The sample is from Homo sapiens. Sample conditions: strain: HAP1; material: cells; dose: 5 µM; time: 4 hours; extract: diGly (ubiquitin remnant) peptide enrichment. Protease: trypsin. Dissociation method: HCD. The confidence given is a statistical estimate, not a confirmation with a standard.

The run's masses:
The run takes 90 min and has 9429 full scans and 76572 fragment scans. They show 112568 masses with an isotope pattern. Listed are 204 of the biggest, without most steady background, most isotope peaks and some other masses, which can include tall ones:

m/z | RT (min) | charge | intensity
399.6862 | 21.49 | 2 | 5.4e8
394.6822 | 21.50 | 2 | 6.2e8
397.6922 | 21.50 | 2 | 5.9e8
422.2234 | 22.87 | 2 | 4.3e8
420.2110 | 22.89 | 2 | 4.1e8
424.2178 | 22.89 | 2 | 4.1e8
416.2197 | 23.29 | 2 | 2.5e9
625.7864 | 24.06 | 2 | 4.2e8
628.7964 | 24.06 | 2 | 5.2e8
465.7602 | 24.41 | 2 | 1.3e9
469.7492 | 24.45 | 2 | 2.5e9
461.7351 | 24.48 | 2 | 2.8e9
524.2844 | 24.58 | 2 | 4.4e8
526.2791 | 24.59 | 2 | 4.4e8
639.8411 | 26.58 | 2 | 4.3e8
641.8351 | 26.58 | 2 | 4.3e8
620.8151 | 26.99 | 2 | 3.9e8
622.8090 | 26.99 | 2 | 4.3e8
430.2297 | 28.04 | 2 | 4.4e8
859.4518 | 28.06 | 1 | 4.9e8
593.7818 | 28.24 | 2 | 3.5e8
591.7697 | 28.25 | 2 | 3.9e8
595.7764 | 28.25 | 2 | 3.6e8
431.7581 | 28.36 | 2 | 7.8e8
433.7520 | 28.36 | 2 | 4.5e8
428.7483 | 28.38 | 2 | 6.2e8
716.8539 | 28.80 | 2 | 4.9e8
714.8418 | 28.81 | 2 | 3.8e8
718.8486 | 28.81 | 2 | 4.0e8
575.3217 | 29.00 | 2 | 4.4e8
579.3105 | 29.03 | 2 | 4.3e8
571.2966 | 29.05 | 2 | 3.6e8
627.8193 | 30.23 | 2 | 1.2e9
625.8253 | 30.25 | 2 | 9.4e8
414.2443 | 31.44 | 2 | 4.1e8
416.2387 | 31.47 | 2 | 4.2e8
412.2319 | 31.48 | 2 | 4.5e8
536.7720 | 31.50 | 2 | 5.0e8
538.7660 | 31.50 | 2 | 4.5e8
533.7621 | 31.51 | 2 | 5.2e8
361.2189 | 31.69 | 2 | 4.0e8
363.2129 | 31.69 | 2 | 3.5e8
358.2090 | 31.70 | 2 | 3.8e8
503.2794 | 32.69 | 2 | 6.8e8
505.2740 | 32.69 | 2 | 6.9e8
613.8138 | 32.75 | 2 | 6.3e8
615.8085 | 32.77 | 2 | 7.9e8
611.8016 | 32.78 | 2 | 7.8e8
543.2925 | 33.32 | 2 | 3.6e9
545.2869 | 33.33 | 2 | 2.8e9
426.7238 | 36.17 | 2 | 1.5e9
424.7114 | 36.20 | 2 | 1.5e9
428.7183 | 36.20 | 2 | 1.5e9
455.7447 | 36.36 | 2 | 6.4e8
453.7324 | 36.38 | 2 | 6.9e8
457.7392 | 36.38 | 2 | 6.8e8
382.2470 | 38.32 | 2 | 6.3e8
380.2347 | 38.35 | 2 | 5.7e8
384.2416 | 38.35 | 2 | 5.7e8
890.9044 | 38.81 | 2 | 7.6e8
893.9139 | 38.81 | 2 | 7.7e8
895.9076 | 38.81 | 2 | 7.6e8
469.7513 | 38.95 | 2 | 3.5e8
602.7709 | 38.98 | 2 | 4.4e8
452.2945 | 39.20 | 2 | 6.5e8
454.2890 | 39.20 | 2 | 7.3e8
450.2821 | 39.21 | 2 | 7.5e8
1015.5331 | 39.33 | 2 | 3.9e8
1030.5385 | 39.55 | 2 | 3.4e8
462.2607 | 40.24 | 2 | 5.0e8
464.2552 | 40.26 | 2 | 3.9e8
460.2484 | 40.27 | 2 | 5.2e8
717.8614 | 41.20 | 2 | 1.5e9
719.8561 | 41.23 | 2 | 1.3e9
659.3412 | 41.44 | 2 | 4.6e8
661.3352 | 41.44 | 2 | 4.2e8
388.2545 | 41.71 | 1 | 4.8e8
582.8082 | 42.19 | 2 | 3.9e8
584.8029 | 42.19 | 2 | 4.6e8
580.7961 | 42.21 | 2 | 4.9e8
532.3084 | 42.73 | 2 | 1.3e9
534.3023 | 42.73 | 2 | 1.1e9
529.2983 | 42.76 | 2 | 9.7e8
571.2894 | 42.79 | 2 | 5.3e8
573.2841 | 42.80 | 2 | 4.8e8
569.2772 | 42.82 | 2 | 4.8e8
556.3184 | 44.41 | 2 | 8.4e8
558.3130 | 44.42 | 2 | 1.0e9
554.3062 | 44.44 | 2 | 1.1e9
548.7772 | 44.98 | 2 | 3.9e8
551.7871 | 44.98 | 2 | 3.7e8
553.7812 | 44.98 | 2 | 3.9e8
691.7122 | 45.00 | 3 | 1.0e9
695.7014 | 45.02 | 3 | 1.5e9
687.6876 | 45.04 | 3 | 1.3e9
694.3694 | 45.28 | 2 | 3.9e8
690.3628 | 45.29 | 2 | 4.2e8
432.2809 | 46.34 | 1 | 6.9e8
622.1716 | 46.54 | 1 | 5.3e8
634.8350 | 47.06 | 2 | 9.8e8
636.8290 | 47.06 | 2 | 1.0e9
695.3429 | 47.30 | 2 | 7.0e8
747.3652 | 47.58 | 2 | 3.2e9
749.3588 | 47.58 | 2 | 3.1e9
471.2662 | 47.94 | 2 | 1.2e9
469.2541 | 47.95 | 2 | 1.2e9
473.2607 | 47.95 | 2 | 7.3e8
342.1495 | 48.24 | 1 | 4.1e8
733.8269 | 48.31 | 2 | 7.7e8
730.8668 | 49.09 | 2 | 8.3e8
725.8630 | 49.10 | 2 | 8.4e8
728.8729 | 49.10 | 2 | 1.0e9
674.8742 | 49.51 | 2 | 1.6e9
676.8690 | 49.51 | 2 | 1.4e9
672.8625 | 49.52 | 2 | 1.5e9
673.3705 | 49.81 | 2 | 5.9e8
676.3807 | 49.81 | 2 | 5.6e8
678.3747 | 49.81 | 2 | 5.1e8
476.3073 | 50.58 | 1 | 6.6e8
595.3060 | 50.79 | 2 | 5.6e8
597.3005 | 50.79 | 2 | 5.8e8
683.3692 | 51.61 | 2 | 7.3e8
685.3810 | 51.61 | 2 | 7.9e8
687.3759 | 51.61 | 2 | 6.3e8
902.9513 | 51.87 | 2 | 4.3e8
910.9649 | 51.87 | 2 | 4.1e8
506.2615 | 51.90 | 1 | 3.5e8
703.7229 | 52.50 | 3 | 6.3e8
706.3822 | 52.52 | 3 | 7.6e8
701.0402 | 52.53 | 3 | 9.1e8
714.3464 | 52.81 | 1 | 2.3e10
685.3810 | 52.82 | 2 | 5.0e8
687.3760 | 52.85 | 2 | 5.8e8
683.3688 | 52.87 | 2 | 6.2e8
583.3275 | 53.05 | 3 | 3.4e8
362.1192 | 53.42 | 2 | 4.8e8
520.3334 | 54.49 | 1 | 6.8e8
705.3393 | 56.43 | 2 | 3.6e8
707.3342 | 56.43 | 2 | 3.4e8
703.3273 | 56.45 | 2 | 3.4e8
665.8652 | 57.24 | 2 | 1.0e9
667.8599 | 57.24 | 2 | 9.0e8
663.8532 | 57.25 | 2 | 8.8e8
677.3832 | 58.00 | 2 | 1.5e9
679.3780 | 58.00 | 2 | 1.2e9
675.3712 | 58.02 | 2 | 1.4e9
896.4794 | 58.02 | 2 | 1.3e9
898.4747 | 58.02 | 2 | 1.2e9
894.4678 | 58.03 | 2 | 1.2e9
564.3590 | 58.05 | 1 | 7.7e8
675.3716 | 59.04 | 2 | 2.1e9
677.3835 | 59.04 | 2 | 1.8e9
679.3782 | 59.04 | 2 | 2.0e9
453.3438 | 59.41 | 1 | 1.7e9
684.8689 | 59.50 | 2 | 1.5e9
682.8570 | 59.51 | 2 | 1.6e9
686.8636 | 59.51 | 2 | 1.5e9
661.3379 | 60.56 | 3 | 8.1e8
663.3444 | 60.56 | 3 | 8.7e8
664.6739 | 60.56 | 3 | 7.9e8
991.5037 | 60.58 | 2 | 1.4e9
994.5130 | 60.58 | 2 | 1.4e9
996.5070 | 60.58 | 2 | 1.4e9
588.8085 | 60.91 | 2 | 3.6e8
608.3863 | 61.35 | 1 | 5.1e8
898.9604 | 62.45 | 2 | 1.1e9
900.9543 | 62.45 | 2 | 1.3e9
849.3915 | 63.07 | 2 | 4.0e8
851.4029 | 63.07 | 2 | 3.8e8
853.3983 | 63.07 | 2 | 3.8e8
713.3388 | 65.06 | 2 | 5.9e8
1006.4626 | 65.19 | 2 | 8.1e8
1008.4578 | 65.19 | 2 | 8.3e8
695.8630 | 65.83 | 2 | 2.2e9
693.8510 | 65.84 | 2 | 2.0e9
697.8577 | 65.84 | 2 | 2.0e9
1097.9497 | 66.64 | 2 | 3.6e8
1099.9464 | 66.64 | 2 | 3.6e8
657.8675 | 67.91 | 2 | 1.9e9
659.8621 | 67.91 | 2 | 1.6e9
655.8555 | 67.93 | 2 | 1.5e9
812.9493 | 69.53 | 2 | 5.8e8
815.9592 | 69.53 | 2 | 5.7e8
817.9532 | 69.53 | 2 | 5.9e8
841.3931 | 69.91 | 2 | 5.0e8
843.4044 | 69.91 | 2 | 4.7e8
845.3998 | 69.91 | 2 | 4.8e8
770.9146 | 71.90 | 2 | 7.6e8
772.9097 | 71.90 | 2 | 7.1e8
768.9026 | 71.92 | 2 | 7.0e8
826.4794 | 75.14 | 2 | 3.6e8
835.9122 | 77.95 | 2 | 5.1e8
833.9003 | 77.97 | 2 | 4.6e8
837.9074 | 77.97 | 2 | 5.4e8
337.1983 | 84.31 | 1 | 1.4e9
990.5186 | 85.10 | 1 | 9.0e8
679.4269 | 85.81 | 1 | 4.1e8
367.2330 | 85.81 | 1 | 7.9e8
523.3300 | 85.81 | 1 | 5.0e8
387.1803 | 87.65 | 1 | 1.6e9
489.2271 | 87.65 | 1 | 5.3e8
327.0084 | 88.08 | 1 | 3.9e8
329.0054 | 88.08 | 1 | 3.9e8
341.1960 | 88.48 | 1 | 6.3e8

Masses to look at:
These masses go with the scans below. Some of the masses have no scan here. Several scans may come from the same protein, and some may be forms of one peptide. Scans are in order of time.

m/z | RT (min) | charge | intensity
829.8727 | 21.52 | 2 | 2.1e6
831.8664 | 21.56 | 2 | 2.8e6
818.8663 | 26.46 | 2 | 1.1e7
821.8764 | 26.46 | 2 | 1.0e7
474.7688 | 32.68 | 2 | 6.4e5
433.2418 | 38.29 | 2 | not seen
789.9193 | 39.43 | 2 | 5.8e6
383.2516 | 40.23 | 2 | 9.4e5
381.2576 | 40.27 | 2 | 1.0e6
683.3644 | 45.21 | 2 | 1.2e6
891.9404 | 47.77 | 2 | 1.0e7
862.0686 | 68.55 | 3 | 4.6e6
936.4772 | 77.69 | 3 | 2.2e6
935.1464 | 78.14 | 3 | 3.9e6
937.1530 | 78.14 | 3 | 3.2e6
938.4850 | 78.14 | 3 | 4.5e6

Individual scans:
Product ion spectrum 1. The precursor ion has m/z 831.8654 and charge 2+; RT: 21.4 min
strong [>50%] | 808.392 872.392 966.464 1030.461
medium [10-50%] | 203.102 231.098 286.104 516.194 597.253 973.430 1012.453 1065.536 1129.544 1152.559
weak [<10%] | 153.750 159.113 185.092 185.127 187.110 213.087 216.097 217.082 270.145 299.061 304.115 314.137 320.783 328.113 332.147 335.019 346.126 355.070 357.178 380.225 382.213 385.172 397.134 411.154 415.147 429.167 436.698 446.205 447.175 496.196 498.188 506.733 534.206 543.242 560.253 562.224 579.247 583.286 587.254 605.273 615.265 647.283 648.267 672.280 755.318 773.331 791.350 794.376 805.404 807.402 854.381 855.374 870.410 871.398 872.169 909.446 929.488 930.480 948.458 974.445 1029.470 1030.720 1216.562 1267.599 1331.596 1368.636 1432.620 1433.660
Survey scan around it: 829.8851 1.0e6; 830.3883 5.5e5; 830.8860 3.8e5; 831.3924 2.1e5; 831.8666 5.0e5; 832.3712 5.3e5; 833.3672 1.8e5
ID: TETDSVGTPQSNGGM[Oxidation]R[Label:13C(6)15N(4)]
Confidence: very strong, 99%
Protein: Rac GTPase-activating protein 1 (RACGAP1, Q9H0H5)
Interpreted peaks: y8 at 872.392 | y10 at 1030.461 | y10-64 at 966.464 | y8-64 at 808.392 | b2 at 231.098 | a2 at 203.102 | b5-18 at 516.194 | y9 at 973.430 | y10-18 at 1012.453 | y11 at 1129.544 | y11-64 at 1065.536 | internal TDS-18 at 286.104 | y12-64 at 1152.559 | b5 at 534.206 | y6 at 647.283 | y12 at 1216.562 | b4 at 447.175 | y9-64 at 909.446 | internal TDS at 304.115 | b6-18 at 615.265 | b3 at 332.147 | internal TD at 217.082 | y8^2 at 436.698 | b4-18 at 429.167 | b8-18 at 773.331 | b14 at 1331.596 | y8-18 at 854.381 | y13-64 at 1267.599 | y4 at 446.205 | b8 at 791.350 | y14 at 1432.620 | y10-18^2 at 506.733 | b2-18 at 213.087 | b3-18 at 314.137 | y5 at 560.253 | y14-64 at 1368.636 | y6-64 at 583.286 | y1 at 185.127 | b7-18 at 672.280 | internal ETD at 346.126 | y8-17 at 855.374 | internal SV at 187.110 | internal SV-28 at 159.113 | internal ETD-18 at 328.113 | internal QS at 216.097

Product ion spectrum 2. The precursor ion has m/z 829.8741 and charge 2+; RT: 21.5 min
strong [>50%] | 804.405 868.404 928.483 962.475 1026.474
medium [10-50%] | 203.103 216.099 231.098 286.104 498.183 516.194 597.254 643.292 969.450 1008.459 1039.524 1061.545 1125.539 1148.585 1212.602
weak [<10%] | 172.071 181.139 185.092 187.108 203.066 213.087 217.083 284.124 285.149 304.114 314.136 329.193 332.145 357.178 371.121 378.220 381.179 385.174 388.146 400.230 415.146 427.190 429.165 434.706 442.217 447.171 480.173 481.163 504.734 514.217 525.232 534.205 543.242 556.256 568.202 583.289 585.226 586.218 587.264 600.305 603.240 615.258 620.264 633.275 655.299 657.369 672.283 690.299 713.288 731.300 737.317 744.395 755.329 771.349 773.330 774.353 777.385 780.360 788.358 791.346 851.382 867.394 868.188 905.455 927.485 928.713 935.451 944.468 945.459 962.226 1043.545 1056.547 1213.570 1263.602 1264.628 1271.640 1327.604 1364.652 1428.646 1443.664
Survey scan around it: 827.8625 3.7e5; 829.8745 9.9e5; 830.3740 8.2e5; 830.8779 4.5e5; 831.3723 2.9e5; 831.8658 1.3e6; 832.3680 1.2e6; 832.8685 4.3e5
Against scan 1, this peptide measures about 3.98 Da lighter. The peaks in common include that scan's b2, b3, b4, b5 and b8. Moved by the same mass: scan 1's y1 to 181.139, y4 to 442.217, y5 to 556.256, y6 to 643.292, y8 to 868.404.
ID: TETDSVGTPQSNGGM[Oxidation]R[Label:13C(6)]
Confidence: very strong, 99%
Protein: Rac GTPase-activating protein 1 (RACGAP1, Q9H0H5)
Interpreted peaks: y8 at 868.404 | y10 at 1026.474 | y10-64 at 962.475 | y8-64 at 804.405 | b2 at 231.098 | a2 at 203.103 | b5-18 at 516.194 | y9 at 969.450 | y11 at 1125.539 | internal TDS-18 at 286.104 | y6 at 643.292 | y11-64 at 1061.545 | internal QS at 216.099 | y10-18 at 1008.459 | b6-18 at 615.258 | b3 at 332.145 | b5 at 534.205 | y9-64 at 905.455 | internal TDS at 304.114 | y14 at 1428.646 | b4 at 447.171 | y4 at 442.217 | y8^2 at 434.706 | internal TD at 217.083 | y13 at 1327.604 | y14-64 at 1364.652 | y13-64 at 1263.602 | b2-18 at 213.087 | y1 at 181.139 | b3-18 at 314.136 | b4-18 at 429.165 | b8-18 at 773.330 | y5 at 556.256 | b7-18 at 672.283 | y8-17 at 851.382 | internal SV at 187.108 | internal DS at 203.066 | y7 at 771.349 | b6 at 633.275 | y10-18^2 at 504.734 | b7 at 690.299 | b8 at 791.346 | y13-18^2 at 655.299 | internal NG at 172.071 | y4-64 at 378.220 | internal PQSN at 427.190

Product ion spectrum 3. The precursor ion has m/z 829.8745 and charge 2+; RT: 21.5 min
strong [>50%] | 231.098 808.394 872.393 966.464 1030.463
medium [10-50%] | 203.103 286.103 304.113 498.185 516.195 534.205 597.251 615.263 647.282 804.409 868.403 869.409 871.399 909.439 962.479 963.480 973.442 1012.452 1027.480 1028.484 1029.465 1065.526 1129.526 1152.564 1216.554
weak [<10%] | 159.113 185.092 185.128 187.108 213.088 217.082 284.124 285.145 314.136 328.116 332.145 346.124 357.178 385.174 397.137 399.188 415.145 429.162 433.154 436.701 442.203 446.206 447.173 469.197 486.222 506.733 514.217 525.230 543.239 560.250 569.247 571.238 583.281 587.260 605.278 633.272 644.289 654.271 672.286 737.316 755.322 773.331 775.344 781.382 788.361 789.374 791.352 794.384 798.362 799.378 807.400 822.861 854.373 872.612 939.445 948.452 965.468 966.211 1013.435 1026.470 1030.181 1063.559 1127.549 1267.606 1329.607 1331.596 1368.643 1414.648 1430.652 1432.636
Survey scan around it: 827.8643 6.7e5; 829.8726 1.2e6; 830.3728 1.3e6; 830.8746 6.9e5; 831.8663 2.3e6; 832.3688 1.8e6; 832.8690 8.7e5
Same precursor as scan 2 and at about the same time. Recurring here: scan 2's b2, b3, b4, b5, b6, b8, y8 and y10.
ID: TETDSVGTPQSNGGM[Oxidation]R[Label:13C(6)]
Confidence: strong, 85%
Protein: Rac GTPase-activating protein 1 (RACGAP1, Q9H0H5)
Interpreted peaks: b2 at 231.098 | a2 at 203.103 | b5-18 at 516.195 | y8 at 868.403 | y8-64 at 804.409 | b6-18 at 615.263 | y10-64 at 962.479 | b5 at 534.205 | b4 at 447.173 | b3 at 332.145 | b8-18 at 773.331 | b7-18 at 672.286 | y10 at 1026.470 | b4-18 at 429.162 | b6 at 633.272 | b3-18 at 314.136 | b2-18 at 213.088 | a6 at 605.278 | b8 at 791.352

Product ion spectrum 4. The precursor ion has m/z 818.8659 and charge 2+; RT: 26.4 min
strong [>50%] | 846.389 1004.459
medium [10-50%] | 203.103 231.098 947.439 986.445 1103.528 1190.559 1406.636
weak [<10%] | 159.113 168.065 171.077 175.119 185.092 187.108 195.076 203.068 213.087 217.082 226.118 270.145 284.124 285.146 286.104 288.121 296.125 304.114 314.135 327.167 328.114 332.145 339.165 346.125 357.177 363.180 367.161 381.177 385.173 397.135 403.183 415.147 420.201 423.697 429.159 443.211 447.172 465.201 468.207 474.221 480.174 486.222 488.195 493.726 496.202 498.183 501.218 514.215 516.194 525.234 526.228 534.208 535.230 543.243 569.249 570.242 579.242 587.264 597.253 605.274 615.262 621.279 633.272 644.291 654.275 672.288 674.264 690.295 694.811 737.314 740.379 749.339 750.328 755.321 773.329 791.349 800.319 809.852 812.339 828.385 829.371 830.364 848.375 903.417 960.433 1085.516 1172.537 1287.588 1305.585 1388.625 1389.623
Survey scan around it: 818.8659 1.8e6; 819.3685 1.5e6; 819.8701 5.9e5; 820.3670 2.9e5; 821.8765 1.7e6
Relative to scan 2, the neutral mass is about 22.02 Da lighter. Recurring here: that scan's b2, b3, b4, b5, b6, b7 and b8. Shifted by that mass, divided by the ion's charge: scan 2's y4 to 420.201, y6 to 621.279, y7 to 749.339, y8 to 846.389, y8^2 to 423.697.
ID: TETDSVGTPQSNGGMR
Confidence: very strong, 99%
Protein: Rac GTPase-activating protein 1 (RACGAP1, Q9H0H5)
Interpreted peaks: y10 at 1004.459 | y8 at 846.389 | b2 at 231.098 | a2 at 203.103 | y11 at 1103.528 | y12 at 1190.559 | y9 at 947.439 | y10-18 at 986.445 | y14 at 1406.636 | y13 at 1305.585 | internal TDS-18 at 286.104 | b5-18 at 516.194 | y6 at 621.279 | b3 at 332.145 | internal TDS at 304.114 | y8-17 at 829.371 | b5 at 534.208 | b4 at 447.172 | internal TD at 217.082 | b6-18 at 615.262 | y1 at 175.119 | y8^2 at 423.697 | y7 at 749.339 | b4-18 at 429.159 | b7-18 at 672.288 | y4 at 420.201 | y12-17^2 at 587.264 | b2-18 at 213.087 | b8-18 at 773.329 | a6 at 605.274 | b3-18 at 314.135 | b6 at 633.272 | y14-18^2 at 694.811 | y13-18 at 1287.588 | y12-18 at 1172.537 | internal ETD-18 at 328.114 | internal ETD at 346.125 | y8-18 at 828.385 | internal SV-28 at 159.113 | internal SV at 187.108 | y11-18 at 1085.516 | y10-18^2 at 493.726 | b8 at 791.349 | parent-18^2 at 809.852 | internal TPQ at 327.167 | y14-18 iso1 at 1389.623 | y14-18 at 1388.625 | internal PQ at 226.118 | b7 at 690.295 | internal TDSV at 403.183 | y3 at 363.180 | internal DS at 203.068 | y9^2 at 474.221 | y13-18^2 at 644.291

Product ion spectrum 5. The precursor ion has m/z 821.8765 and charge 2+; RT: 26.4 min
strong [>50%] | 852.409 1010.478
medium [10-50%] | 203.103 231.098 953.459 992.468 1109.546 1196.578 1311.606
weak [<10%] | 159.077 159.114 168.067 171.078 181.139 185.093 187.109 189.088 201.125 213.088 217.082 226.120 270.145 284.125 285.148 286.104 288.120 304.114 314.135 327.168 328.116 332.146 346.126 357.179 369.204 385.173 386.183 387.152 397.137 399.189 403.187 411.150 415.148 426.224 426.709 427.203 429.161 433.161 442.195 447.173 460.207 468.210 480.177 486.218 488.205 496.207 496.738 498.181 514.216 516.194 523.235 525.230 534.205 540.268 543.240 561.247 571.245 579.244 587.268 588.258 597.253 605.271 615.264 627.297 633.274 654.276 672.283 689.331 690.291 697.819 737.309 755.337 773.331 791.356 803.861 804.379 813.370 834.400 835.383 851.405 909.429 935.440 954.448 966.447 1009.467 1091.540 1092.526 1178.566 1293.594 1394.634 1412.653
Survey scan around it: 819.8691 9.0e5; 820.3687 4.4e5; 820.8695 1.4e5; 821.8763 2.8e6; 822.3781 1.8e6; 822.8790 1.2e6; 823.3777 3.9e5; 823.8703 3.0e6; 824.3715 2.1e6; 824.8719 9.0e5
Against scan 4, this peptide measures about 6.02 Da heavier. Shared peaks include that scan's b2, b3, b4, b5, b6 and b7. Shifted by that mass: that scan's y1 to 181.139, y3 to 369.204, y4 to 426.224, y6 to 627.297, y8 to 852.409.
ID: TETDSVGTPQSNGGMR[Label:13C(6)]
Confidence: very strong, 99%
Protein: Rac GTPase-activating protein 1 (RACGAP1, Q9H0H5)
Interpreted peaks: y8 at 852.409 | y10 at 1010.478 | b2 at 231.098 | y11 at 1109.546 | a2 at 203.103 | y9 at 953.459 | y12 at 1196.578 | y10-18 at 992.468 | y13 at 1311.606 | y14 at 1412.653 | b5-18 at 516.194 | internal TDS-18 at 286.104 | y6 at 627.297 | internal TDS at 304.114 | b3 at 332.146 | b5 at 534.205 | b6-18 at 615.264 | y8-17 at 835.383 | y4 at 426.224 | b4 at 447.173 | internal TD at 217.082 | b4-18 at 429.161 | y5 at 540.268 | y1 at 181.139 | y8^2 at 426.709 | b2-18 at 213.088 | b8-18 at 773.331 | b3-18 at 314.135 | b7-18 at 672.283 | y11-18 at 1091.540 | y14-18^2 at 697.819 | internal ETD at 346.126 | y14-18 at 1394.634 | y10-18^2 at 496.738 | b6 at 633.274 | b7 at 690.291 | internal SV-28 at 159.114 | y8-18 at 834.400 | internal ETD-18 at 328.116 | internal SV at 187.109 | internal PQ at 226.120 | y11-17 at 1092.526 | y12-18 at 1178.566 | y9-18 at 935.440 | y13-18 at 1293.594 | y3 at 369.204 | internal TPQ at 327.168 | internal GT at 159.077 | parent-17^2 at 813.370 | y5-17 at 523.235 | internal TD-28 at 189.088

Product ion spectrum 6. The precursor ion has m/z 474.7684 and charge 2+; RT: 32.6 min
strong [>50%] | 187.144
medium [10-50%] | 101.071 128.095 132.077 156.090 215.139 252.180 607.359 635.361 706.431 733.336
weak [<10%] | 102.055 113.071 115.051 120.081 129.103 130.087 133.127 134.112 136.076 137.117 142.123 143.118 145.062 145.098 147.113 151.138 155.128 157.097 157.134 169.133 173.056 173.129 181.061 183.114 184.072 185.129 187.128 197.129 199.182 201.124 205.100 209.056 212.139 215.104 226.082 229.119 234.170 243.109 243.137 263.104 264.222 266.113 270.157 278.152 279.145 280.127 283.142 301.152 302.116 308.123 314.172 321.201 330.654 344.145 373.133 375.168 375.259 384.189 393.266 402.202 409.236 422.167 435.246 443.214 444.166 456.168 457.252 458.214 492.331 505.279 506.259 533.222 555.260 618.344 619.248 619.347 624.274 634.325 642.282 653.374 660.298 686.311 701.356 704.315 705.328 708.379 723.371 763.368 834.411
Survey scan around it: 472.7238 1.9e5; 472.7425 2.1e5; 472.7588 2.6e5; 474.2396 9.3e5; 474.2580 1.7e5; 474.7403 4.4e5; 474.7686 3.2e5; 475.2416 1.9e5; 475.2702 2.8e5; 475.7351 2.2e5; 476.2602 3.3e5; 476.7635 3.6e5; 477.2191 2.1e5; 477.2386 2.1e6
ID: NQVDVEIK[Label:2H(4)]
Confidence: strong, 90%
Protein: Rac GTPase-activating protein 1 (RACGAP1, Q9H0H5)
Interpreted peaks: y5 at 607.359 | imm(Q) at 101.071 | y6 at 706.431 | y1 at 151.138 | y2 at 264.222 | b2 at 243.109 | b2-17 at 226.082 | y4 at 492.331 | y1-18 at 133.127 | y3 at 393.266 | y1-17 at 134.112 | y3-18 at 375.259 | imm(E) at 102.055 | y7-17^2 at 409.236

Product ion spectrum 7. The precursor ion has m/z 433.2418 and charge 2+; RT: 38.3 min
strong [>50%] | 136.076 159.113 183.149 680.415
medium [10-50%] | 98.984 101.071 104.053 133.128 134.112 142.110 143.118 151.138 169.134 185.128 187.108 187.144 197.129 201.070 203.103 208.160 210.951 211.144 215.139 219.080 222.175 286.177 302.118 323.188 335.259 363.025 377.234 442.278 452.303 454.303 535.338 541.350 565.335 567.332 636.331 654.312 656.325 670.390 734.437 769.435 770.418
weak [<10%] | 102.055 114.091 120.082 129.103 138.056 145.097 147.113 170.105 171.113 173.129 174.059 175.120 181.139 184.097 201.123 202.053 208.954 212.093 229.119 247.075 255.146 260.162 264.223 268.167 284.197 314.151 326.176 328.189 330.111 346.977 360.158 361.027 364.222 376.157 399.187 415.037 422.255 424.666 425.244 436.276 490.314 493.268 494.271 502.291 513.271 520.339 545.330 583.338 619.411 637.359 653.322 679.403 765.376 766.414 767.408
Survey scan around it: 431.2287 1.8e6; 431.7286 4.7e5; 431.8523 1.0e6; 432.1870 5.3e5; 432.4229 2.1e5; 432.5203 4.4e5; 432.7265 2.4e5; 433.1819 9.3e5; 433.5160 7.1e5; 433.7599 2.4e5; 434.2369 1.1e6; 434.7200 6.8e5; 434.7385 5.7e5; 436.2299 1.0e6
ID: MDVANLAK[Label:2H(4)]
Confidence: strong, 85%
Protein: Rac GTPase-activating protein 1 (RACGAP1, Q9H0H5)
Interpreted peaks: y1 at 151.138 | imm(M) at 104.053 | y1-18 at 133.128 | y2 at 222.175 | y3 at 335.259 | y7 at 734.437 | a2 at 219.080 | y1-17 at 134.112 | b2 at 247.075 | y6 at 619.411 | y5 at 520.339

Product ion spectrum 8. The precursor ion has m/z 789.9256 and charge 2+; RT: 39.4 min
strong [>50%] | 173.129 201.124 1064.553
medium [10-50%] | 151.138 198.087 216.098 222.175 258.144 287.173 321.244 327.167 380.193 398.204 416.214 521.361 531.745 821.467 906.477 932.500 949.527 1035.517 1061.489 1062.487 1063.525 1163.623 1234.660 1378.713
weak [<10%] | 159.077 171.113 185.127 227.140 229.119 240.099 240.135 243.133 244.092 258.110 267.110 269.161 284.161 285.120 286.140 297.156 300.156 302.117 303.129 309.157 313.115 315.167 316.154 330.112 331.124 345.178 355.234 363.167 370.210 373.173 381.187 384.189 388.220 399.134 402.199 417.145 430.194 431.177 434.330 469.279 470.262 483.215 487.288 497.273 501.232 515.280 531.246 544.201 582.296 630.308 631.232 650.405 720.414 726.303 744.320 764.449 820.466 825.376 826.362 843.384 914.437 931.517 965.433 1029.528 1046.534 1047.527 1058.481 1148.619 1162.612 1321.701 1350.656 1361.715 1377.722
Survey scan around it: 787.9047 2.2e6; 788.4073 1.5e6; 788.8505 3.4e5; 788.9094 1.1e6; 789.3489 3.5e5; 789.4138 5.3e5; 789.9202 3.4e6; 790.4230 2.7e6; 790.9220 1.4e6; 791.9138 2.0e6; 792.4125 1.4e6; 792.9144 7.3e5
ID: SIGSAVDQGNESIVAK[Label:2H(4)]
Confidence: strong, 90%
Protein: Rac GTPase-activating protein 1 (RACGAP1, Q9H0H5)
Interpreted peaks: a2 at 173.129 | y10 at 1064.553 | b2 at 201.124 | y8 at 821.467 | y11 at 1163.623 | y14 at 1378.713 | internal GSA-18 at 198.087 | y2 at 222.175 | b5-18 at 398.204 | y9 at 949.527 | y3 at 321.244 | y12 at 1234.660 | b3 at 258.144 | y9-17 at 932.500 | y1 at 151.138 | internal GSA at 216.098 | b5 at 416.214 | y5 at 521.361 | b4-18 at 327.167 | internal GSAV at 315.167 | b4 at 345.178 | b6-18 at 497.273 | b3-18 at 240.135 | y10-17 at 1047.527 | y7 at 764.449 | a5 at 388.220 | y6 at 650.405 | y13 at 1321.701 | y4 at 434.330 | y9-18 at 931.517 | internal NES at 331.124 | internal DQ at 244.092 | b6 at 515.280 | y10-18 at 1046.534 | internal IG at 171.113 | a6 at 487.288 | internal SA at 159.077 | internal AVD at 286.140 | internal SAVD at 373.173 | internal NES-18 at 313.115 | b7 at 630.308 | b11 at 1058.481

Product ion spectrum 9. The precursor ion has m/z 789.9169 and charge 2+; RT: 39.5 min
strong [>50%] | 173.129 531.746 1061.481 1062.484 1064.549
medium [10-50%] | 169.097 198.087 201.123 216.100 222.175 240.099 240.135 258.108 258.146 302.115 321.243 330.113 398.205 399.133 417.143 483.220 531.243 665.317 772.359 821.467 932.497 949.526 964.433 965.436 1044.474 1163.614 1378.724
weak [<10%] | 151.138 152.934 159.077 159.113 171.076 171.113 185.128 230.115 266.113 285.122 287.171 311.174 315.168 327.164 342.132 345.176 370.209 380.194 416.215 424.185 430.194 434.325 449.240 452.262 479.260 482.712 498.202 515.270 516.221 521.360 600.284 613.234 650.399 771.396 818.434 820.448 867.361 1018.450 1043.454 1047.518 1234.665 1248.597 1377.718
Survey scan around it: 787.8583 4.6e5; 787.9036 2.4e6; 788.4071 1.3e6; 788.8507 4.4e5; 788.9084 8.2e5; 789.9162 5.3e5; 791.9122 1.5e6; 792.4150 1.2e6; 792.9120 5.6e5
Same precursor as scan 8 and at about the same time. Recurring here: that scan's y5, y6, y8, y9, y10, y11, y12 and y14.
ID: SIGSAVDQGNESIVAK[Label:2H(4)]
Confidence: very strong, 99%
Protein: Rac GTPase-activating protein 1 (RACGAP1, Q9H0H5)
Interpreted peaks: a2 at 173.129 | y10 at 1064.549 | b2 at 201.123 | y8 at 821.467 | y11 at 1163.614 | y14 at 1378.724 | internal GSA-18 at 198.087 | b3 at 258.146 | y9 at 949.526 | b5-18 at 398.205 | b3-18 at 240.135 | y3 at 321.243 | y2 at 222.175 | y9-17 at 932.497 | internal GSA at 216.100 | y12 at 1234.665 | y5 at 521.360 | b4 at 345.176 | b5 at 416.215 | y10-17 at 1047.518 | y1 at 151.138 | y4 at 434.325 | y6 at 650.399 | b4-18 at 327.164 | internal GSAV at 315.168

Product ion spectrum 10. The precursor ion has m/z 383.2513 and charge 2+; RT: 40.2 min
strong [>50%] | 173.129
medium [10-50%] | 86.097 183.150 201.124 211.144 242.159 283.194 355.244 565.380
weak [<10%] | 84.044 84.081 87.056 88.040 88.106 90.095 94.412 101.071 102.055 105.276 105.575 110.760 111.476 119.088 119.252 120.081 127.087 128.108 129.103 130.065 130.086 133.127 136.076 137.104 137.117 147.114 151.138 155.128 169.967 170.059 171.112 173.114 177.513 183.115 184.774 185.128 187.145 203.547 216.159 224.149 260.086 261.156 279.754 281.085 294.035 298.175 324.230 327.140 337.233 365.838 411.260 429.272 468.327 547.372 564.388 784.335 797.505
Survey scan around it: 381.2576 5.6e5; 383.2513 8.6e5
ID: TVPLLSK[Label:13C(6)15N(2)]
Confidence: very strong, 99%
Protein: Rac GTPase-activating protein 1 (RACGAP1, Q9H0H5)
Interpreted peaks: a2 at 173.129 | y5 at 565.380 | internal PL at 211.144 | y5^2 at 283.194 | y3 at 355.244 | b2 at 201.124 | internal PL-28 at 183.150 | y2 at 242.159 | imm(L/I) at 86.097 | internal PLL at 324.230 | y4 at 468.327 | y1 at 155.128 | y1-18 at 137.117 | y5-18 at 547.372 | b4 at 411.260 | y2-18 at 224.149 | y3-18 at 337.233 | b2-18 at 183.115 | b3 at 298.175

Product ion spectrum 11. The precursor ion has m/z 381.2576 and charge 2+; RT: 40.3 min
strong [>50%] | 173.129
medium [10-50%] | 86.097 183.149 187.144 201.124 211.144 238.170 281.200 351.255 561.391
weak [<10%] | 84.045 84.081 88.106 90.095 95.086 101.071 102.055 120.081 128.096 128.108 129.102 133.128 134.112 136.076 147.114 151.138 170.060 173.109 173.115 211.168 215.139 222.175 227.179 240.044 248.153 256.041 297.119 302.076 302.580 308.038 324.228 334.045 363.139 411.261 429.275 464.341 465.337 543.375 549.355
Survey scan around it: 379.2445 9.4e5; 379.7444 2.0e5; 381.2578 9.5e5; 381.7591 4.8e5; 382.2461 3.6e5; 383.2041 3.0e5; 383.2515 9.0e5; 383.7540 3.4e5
Against scan 10, this peptide measures about 3.99 Da lighter. The peaks in common include that scan's b2 and b4. Shifted by that mass: that scan's y1 to 151.138, y2 to 238.170, y3 to 351.255, y4 to 464.341, y5 to 561.391.
ID: TVPLLSK[Label:2H(4)]
Confidence: very strong, 99%
Protein: Rac GTPase-activating protein 1 (RACGAP1, Q9H0H5)
Interpreted peaks: a2 at 173.129 | y5 at 561.391 | internal PL at 211.144 | y5^2 at 281.200 | b2 at 201.124 | internal PL-28 at 183.149 | y3 at 351.255 | imm(L/I) at 86.097 | y2 at 238.170 | internal PLL at 324.228 | y1 at 151.138 | y4 at 464.341 | y1-18 at 133.128 | b4 at 411.261 | y1-17 at 134.112

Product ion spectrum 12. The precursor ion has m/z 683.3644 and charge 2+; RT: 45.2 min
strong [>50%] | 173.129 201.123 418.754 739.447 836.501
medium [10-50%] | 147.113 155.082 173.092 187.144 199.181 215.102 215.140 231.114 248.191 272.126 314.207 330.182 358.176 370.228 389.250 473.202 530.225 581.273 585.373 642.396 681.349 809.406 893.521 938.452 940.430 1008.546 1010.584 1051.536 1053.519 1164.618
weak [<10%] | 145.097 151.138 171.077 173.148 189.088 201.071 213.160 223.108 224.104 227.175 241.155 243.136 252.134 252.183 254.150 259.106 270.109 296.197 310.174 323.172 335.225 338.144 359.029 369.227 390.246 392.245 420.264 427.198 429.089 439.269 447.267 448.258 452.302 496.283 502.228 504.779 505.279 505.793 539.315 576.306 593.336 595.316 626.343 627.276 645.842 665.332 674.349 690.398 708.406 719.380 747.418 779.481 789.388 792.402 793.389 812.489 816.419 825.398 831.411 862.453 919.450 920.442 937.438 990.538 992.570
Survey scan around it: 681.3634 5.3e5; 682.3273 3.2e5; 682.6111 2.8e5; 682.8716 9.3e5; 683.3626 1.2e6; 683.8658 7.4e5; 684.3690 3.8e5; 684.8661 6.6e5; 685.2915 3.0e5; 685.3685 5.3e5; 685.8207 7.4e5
ID: [Gln->pyro-Glu]-QFVDGPPGPVK[GG]K
Confidence: strong, 95%
Protein: Rac GTPase-activating protein 1 (RACGAP1, Q9H0H5)
Interpreted peaks: y6 at 739.447 | y7^2 at 418.754 | y7 at 836.501 | y8 at 893.521 | y2 at 389.250 | y5 at 642.396 | y9 at 1008.546 | y1 at 147.113 | y4 at 585.373 | b3 at 358.176 | internal VDG at 272.126 | b5 at 530.225 | a3 at 330.182 | internal GP at 155.082 | internal VD at 215.102 | y6^2 at 370.228 | b4 at 473.202 | a2 at 231.114 | y8^2 at 447.267 | y9-18 at 990.538 | internal PPGPV at 448.258 | internal PPGPVK[GG] at 690.398 | internal GPP at 252.134 | internal DGP at 270.109 | internal PVK[GG] at 439.269 | b2 at 259.106 | b6 at 627.276 | parent-18^2 at 674.349 | internal GPV at 254.150 | a5 at 502.228 | y9^2 at 504.779

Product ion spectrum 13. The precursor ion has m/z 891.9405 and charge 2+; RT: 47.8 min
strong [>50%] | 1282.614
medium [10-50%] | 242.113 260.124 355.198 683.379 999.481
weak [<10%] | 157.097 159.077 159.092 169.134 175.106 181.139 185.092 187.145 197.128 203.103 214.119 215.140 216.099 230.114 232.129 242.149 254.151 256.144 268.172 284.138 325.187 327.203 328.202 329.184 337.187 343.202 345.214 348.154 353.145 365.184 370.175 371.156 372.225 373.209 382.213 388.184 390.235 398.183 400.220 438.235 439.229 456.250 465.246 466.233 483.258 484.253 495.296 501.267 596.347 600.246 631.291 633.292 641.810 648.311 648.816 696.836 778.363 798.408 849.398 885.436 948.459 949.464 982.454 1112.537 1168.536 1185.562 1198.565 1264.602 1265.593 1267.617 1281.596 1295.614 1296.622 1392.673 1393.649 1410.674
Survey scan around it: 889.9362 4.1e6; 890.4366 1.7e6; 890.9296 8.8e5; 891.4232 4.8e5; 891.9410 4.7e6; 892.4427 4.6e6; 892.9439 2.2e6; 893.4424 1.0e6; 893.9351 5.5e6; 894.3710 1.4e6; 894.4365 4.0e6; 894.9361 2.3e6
ID: TGTLQPWNSDSTLNSR[Label:13C(6)]
Confidence: very strong, 99%
Protein: Rac GTPase-activating protein 1 (RACGAP1, Q9H0H5)
Interpreted peaks: y11 at 1282.614 | b3 at 260.124 | b3-18 at 242.113 | b4-18 at 355.198 | y6 at 683.379 | y9 at 999.481 | y8 at 885.436 | b4 at 373.209 | y11-17 at 1265.593 | b5-18 at 483.258 | y11^2 at 641.810 | y10 at 1185.562 | y12 at 1410.674 | y12-17 at 1393.649 | internal LQ at 242.149 | y12-18^2 at 696.836 | b5 at 501.267 | a4 at 345.214 | b2 at 159.077 | y3 at 382.213 | y7 at 798.408 | internal TL-28 at 187.145 | internal TL at 215.140 | internal PW at 284.138 | y11-18 at 1264.602 | a3 at 232.129 | internal PW-28 at 256.144 | y2 at 268.172 | y5 at 596.347 | imm(W) at 159.092 | internal TL-18 at 197.128 | y9-17 at 982.454 | y1 at 181.139 | y4 at 495.296 | y11-17^2 at 633.292 | y12-18 at 1392.673 | internal TLN at 329.184 | internal PWNSD at 600.246 | y10-17 at 1168.536 | internal PWN at 398.183 | y3-17 at 365.184 | internal GTLQ at 400.220

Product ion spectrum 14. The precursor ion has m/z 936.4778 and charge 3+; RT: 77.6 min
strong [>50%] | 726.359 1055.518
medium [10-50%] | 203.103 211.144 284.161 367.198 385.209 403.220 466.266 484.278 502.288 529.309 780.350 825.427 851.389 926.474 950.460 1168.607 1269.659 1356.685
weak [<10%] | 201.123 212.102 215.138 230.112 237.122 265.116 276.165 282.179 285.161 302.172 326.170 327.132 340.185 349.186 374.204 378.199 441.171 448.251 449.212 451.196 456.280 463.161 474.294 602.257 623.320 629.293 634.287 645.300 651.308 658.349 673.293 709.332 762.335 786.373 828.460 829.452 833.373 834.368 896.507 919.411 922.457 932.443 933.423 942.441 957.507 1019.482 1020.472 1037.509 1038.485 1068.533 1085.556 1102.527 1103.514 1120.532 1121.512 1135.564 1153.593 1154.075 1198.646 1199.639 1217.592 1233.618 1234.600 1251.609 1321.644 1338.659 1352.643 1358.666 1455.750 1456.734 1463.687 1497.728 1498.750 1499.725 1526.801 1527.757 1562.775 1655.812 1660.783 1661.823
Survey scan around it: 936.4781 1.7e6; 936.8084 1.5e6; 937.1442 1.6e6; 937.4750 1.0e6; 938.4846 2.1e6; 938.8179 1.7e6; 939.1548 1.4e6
ID: TTVTVPNDGGPIEAVSTIETVPYW[Trp->Kynurenin]TR
Confidence: strong, 90%
Protein: Rac GTPase-activating protein 1 (RACGAP1, Q9H0H5)
Interpreted peaks: y5 at 726.359 | y8 at 1055.518 | b4-18 at 385.209 | b5-18 at 484.278 | y7 at 926.474 | y11 at 1356.685 | b3-18 at 284.161 | y6 at 825.427 | b4 at 403.220 | y9 at 1168.607 | b5 at 502.288 | y10 at 1269.659 | b2 at 203.103 | internal PI at 211.144 | y8-18 at 1037.509 | internal TV at 201.123 | y12 at 1455.750 | y13 at 1526.801 | y5-17 at 709.332 | b3 at 302.172 | internal PND at 327.132 | a5 at 474.294 | y14 at 1655.812 | y3-17 at 449.212 | y11-18 at 1338.659 | y2 at 276.165 | internal TI at 215.138 | y8-17 at 1038.485 | internal PN at 212.102 | internal PIE at 340.185 | b12-17 at 1135.564 | internal PYW[Trp->Kynurenin] at 451.196 | internal PNDGG at 441.171

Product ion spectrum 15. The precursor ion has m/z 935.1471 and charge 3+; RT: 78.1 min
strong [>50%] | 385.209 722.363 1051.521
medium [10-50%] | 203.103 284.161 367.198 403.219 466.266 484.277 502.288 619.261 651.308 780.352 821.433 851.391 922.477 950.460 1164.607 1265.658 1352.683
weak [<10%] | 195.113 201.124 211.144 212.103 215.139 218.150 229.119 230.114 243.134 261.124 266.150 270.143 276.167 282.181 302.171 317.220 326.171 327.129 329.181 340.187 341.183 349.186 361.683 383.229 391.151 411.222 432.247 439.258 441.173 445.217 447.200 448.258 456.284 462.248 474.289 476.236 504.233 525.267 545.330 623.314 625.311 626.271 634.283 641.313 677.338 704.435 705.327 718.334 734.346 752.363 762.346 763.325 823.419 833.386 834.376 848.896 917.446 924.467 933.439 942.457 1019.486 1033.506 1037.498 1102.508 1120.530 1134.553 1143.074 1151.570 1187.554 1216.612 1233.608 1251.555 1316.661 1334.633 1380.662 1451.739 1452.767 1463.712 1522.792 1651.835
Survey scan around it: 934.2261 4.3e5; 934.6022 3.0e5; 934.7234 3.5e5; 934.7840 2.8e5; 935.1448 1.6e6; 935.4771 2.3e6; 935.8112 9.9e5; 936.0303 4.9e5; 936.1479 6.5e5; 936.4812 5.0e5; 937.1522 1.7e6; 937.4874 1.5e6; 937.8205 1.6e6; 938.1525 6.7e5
Compared with scan 14, this peptide measures about 3.99 Da lighter. Shared peaks include scan 14's b2, b3, b4, b5 and y2. Moved by the same mass: that scan's y5 to 722.363, y6 to 821.433, y7 to 922.477, y8 to 1051.521, y9 to 1164.607.
ID: TTVTVPNDGGPIEAVSTIETVPYWTR
Confidence: very strong, 99%
Protein: Rac GTPase-activating protein 1 (RACGAP1, Q9H0H5)
Interpreted peaks: y5 at 722.363 | y8 at 1051.521 | b4-18 at 385.209 | b5-18 at 484.277 | y7 at 922.477 | b14 at 1352.683 | b3-18 at 284.161 | y6 at 821.433 | y9 at 1164.607 | b4 at 403.219 | b5 at 502.288 | b2 at 203.103 | y10 at 1265.658 | internal TV at 201.124 | b15 at 1451.739 | b3 at 302.171 | y13 at 1522.792 | y2 at 276.167 | y21^2 at 1151.570 | internal TI at 215.139 | y8-18 at 1033.506 | y14 at 1651.835 | y3 at 462.248 | internal PIE at 340.187 | internal PNDGG at 441.173 | internal PND at 327.129 | y4 at 625.311 | internal PY at 261.124 | b10 at 942.457 | internal PN at 212.103 | y6^2 at 411.222 | internal IE at 243.134 | y5^2 at 361.683 | y3-17 at 445.217 | internal PI at 211.144

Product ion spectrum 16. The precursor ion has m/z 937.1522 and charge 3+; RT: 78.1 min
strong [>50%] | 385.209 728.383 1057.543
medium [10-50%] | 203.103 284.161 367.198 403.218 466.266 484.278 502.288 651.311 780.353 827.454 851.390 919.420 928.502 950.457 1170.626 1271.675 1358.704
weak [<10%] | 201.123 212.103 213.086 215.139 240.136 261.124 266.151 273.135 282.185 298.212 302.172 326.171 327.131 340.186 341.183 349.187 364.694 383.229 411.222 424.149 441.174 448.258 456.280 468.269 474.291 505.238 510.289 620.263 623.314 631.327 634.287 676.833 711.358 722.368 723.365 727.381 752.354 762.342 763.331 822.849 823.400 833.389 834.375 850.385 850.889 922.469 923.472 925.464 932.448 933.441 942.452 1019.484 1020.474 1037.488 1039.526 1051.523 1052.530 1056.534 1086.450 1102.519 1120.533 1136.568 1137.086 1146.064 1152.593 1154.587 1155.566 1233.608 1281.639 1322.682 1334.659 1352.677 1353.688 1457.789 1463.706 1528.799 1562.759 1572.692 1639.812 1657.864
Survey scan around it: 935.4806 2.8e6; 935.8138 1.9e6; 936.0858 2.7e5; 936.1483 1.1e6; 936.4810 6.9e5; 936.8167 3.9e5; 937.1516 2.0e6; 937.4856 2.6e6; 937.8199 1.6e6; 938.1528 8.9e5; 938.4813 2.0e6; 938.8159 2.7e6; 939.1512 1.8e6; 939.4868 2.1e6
Relative to scan 15, the neutral mass is about 6.02 Da heavier. The peaks in common include that scan's b2, b3, b4, b5, b10 and b14. Moved by the same mass, divided by the ion's charge: scan 15's y2 to 282.185, y3 to 468.269, y4 to 631.327, y5 to 728.383, y5^2 to 364.694.
ID: TTVTVPNDGGPIEAVSTIETVPYWTR[Label:13C(6)]
Confidence: very strong, 99%
Protein: Rac GTPase-activating protein 1 (RACGAP1, Q9H0H5)
Interpreted peaks: y5 at 728.383 | y8 at 1057.543 | b4-18 at 385.209 | b5-18 at 484.278 | y7 at 928.502 | y11 at 1358.704 | b3-18 at 284.161 | y6 at 827.454 | y9 at 1170.626 | b5 at 502.288 | b4 at 403.218 | y10 at 1271.675 | b2 at 203.103 | y2 at 282.185 | internal TV at 201.123 | y12 at 1457.789 | y3 at 468.269 | b3 at 302.172 | y13 at 1528.799 | y5-17 at 711.358 | a5 at 474.291 | internal PND at 327.131 | b14 iso1 at 1353.688 | y14 at 1657.864 | y8-18 at 1039.526 | b14 at 1352.677 | y21^2 at 1154.587 | b10 at 942.452 | internal PIE at 340.186 | b12 at 1152.593 | internal PY at 261.124 | y5^2 at 364.694 | internal PNDGG at 441.174 | internal TI at 215.139 | internal PN at 212.103 | y4 at 631.327 | internal PIEA at 411.222 | b14-18 at 1334.659 | b17 at 1639.812 | b13 at 1281.639 | y21-17^2 at 1146.064

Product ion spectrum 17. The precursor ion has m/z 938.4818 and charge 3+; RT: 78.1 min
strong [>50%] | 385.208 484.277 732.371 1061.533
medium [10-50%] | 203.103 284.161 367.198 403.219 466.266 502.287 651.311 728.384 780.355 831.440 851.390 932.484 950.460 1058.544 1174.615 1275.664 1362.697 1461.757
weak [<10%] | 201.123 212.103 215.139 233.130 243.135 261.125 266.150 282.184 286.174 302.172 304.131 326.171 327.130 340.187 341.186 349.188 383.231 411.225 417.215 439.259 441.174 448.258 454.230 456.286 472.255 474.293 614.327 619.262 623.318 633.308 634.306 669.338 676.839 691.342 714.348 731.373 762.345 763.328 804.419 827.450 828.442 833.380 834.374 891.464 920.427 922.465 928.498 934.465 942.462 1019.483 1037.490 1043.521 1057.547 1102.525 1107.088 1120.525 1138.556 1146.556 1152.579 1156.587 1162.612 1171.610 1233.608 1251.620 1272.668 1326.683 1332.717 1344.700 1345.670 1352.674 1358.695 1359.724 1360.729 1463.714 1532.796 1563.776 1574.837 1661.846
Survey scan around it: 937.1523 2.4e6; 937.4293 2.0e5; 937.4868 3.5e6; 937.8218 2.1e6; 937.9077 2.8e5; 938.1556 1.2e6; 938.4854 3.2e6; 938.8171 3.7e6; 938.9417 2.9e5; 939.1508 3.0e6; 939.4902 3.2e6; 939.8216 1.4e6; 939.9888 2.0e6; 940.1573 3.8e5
Relative to scan 15, the neutral mass is about 10.00 Da heavier. Shared peaks include scan 15's b2, b3, b4, b5, b10 and b14. Shifted by that mass: that scan's y2 to 286.174, y3 to 472.255, y5 to 732.371, y6 to 831.440, y7 to 932.484.
ID: TTVTVPNDGGPIEAVSTIETVPYWTR[Label:13C(6)15N(4)]
Confidence: very strong, 99%
Protein: Rac GTPase-activating protein 1 (RACGAP1, Q9H0H5)
Interpreted peaks: y5 at 732.371 | y8 at 1061.533 | b4-18 at 385.208 | b5-18 at 484.277 | y11 at 1362.697 | y7 at 932.484 | b3-18 at 284.161 | b4 at 403.219 | y6 at 831.440 | y9 at 1174.615 | b5 at 502.287 | b2 at 203.103 | y12 at 1461.757 | y10 at 1275.664 | b3 at 302.172 | internal TV at 201.123 | y13 at 1532.796 | y2 at 286.174 | y21^2 at 1156.587 | y14 at 1661.846 | y8-18 at 1043.521 | b14 at 1352.674 | internal PND at 327.130 | a5 at 474.293 | internal PN at 212.103 | internal PIE at 340.187 | internal PNDGG at 441.174 | internal TI at 215.139 | y3 at 472.255 | internal PIEA at 411.225 | internal PY at 261.125 | internal IE at 243.135 | b10 at 942.462 | y11-17 at 1345.670 | internal PY-28 at 233.130

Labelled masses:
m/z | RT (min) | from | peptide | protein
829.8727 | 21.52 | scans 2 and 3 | TETDSVGTPQSNGGM[Oxidation]R[Label:13C(6)] | RACGAP1
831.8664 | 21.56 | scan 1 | TETDSVGTPQSNGGM[Oxidation]R[Label:13C(6)15N(4)] | RACGAP1
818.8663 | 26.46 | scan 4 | TETDSVGTPQSNGGMR | RACGAP1
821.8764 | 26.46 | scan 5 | TETDSVGTPQSNGGMR[Label:13C(6)] | RACGAP1
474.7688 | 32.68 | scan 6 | NQVDVEIK[Label:2H(4)] | RACGAP1
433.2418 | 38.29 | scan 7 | MDVANLAK[Label:2H(4)] | RACGAP1
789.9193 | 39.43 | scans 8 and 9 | SIGSAVDQGNESIVAK[Label:2H(4)] | RACGAP1
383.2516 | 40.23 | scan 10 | TVPLLSK[Label:13C(6)15N(2)] | RACGAP1
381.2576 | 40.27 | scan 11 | TVPLLSK[Label:2H(4)] | RACGAP1
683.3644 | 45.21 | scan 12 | [Gln->pyro-Glu]-QFVDGPPGPVK[GG]K | RACGAP1
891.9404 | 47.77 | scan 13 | TGTLQPWNSDSTLNSR[Label:13C(6)] | RACGAP1
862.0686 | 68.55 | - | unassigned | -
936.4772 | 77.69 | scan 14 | TTVTVPNDGGPIEAVSTIETVPYW[Trp->Kynurenin]TR | RACGAP1
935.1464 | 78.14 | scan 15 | TTVTVPNDGGPIEAVSTIETVPYWTR | RACGAP1
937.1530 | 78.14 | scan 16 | TTVTVPNDGGPIEAVSTIETVPYWTR[Label:13C(6)] | RACGAP1
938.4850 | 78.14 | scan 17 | TTVTVPNDGGPIEAVSTIETVPYWTR[Label:13C(6)15N(4)] | RACGAP1

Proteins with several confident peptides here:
- Scans 1, 2, 3, 4, 5, 6, 7, 8, 9, 10, 11, 12, 13, 14, 15, 16 and 17: 8 peptides of Rac GTPase-activating protein 1 (RACGAP1, Q9H0H5). These scans cover residues 77-84, 189-200, 203-244, 249-264, 270-285, 405-411 and 491-498 of its 632 residues.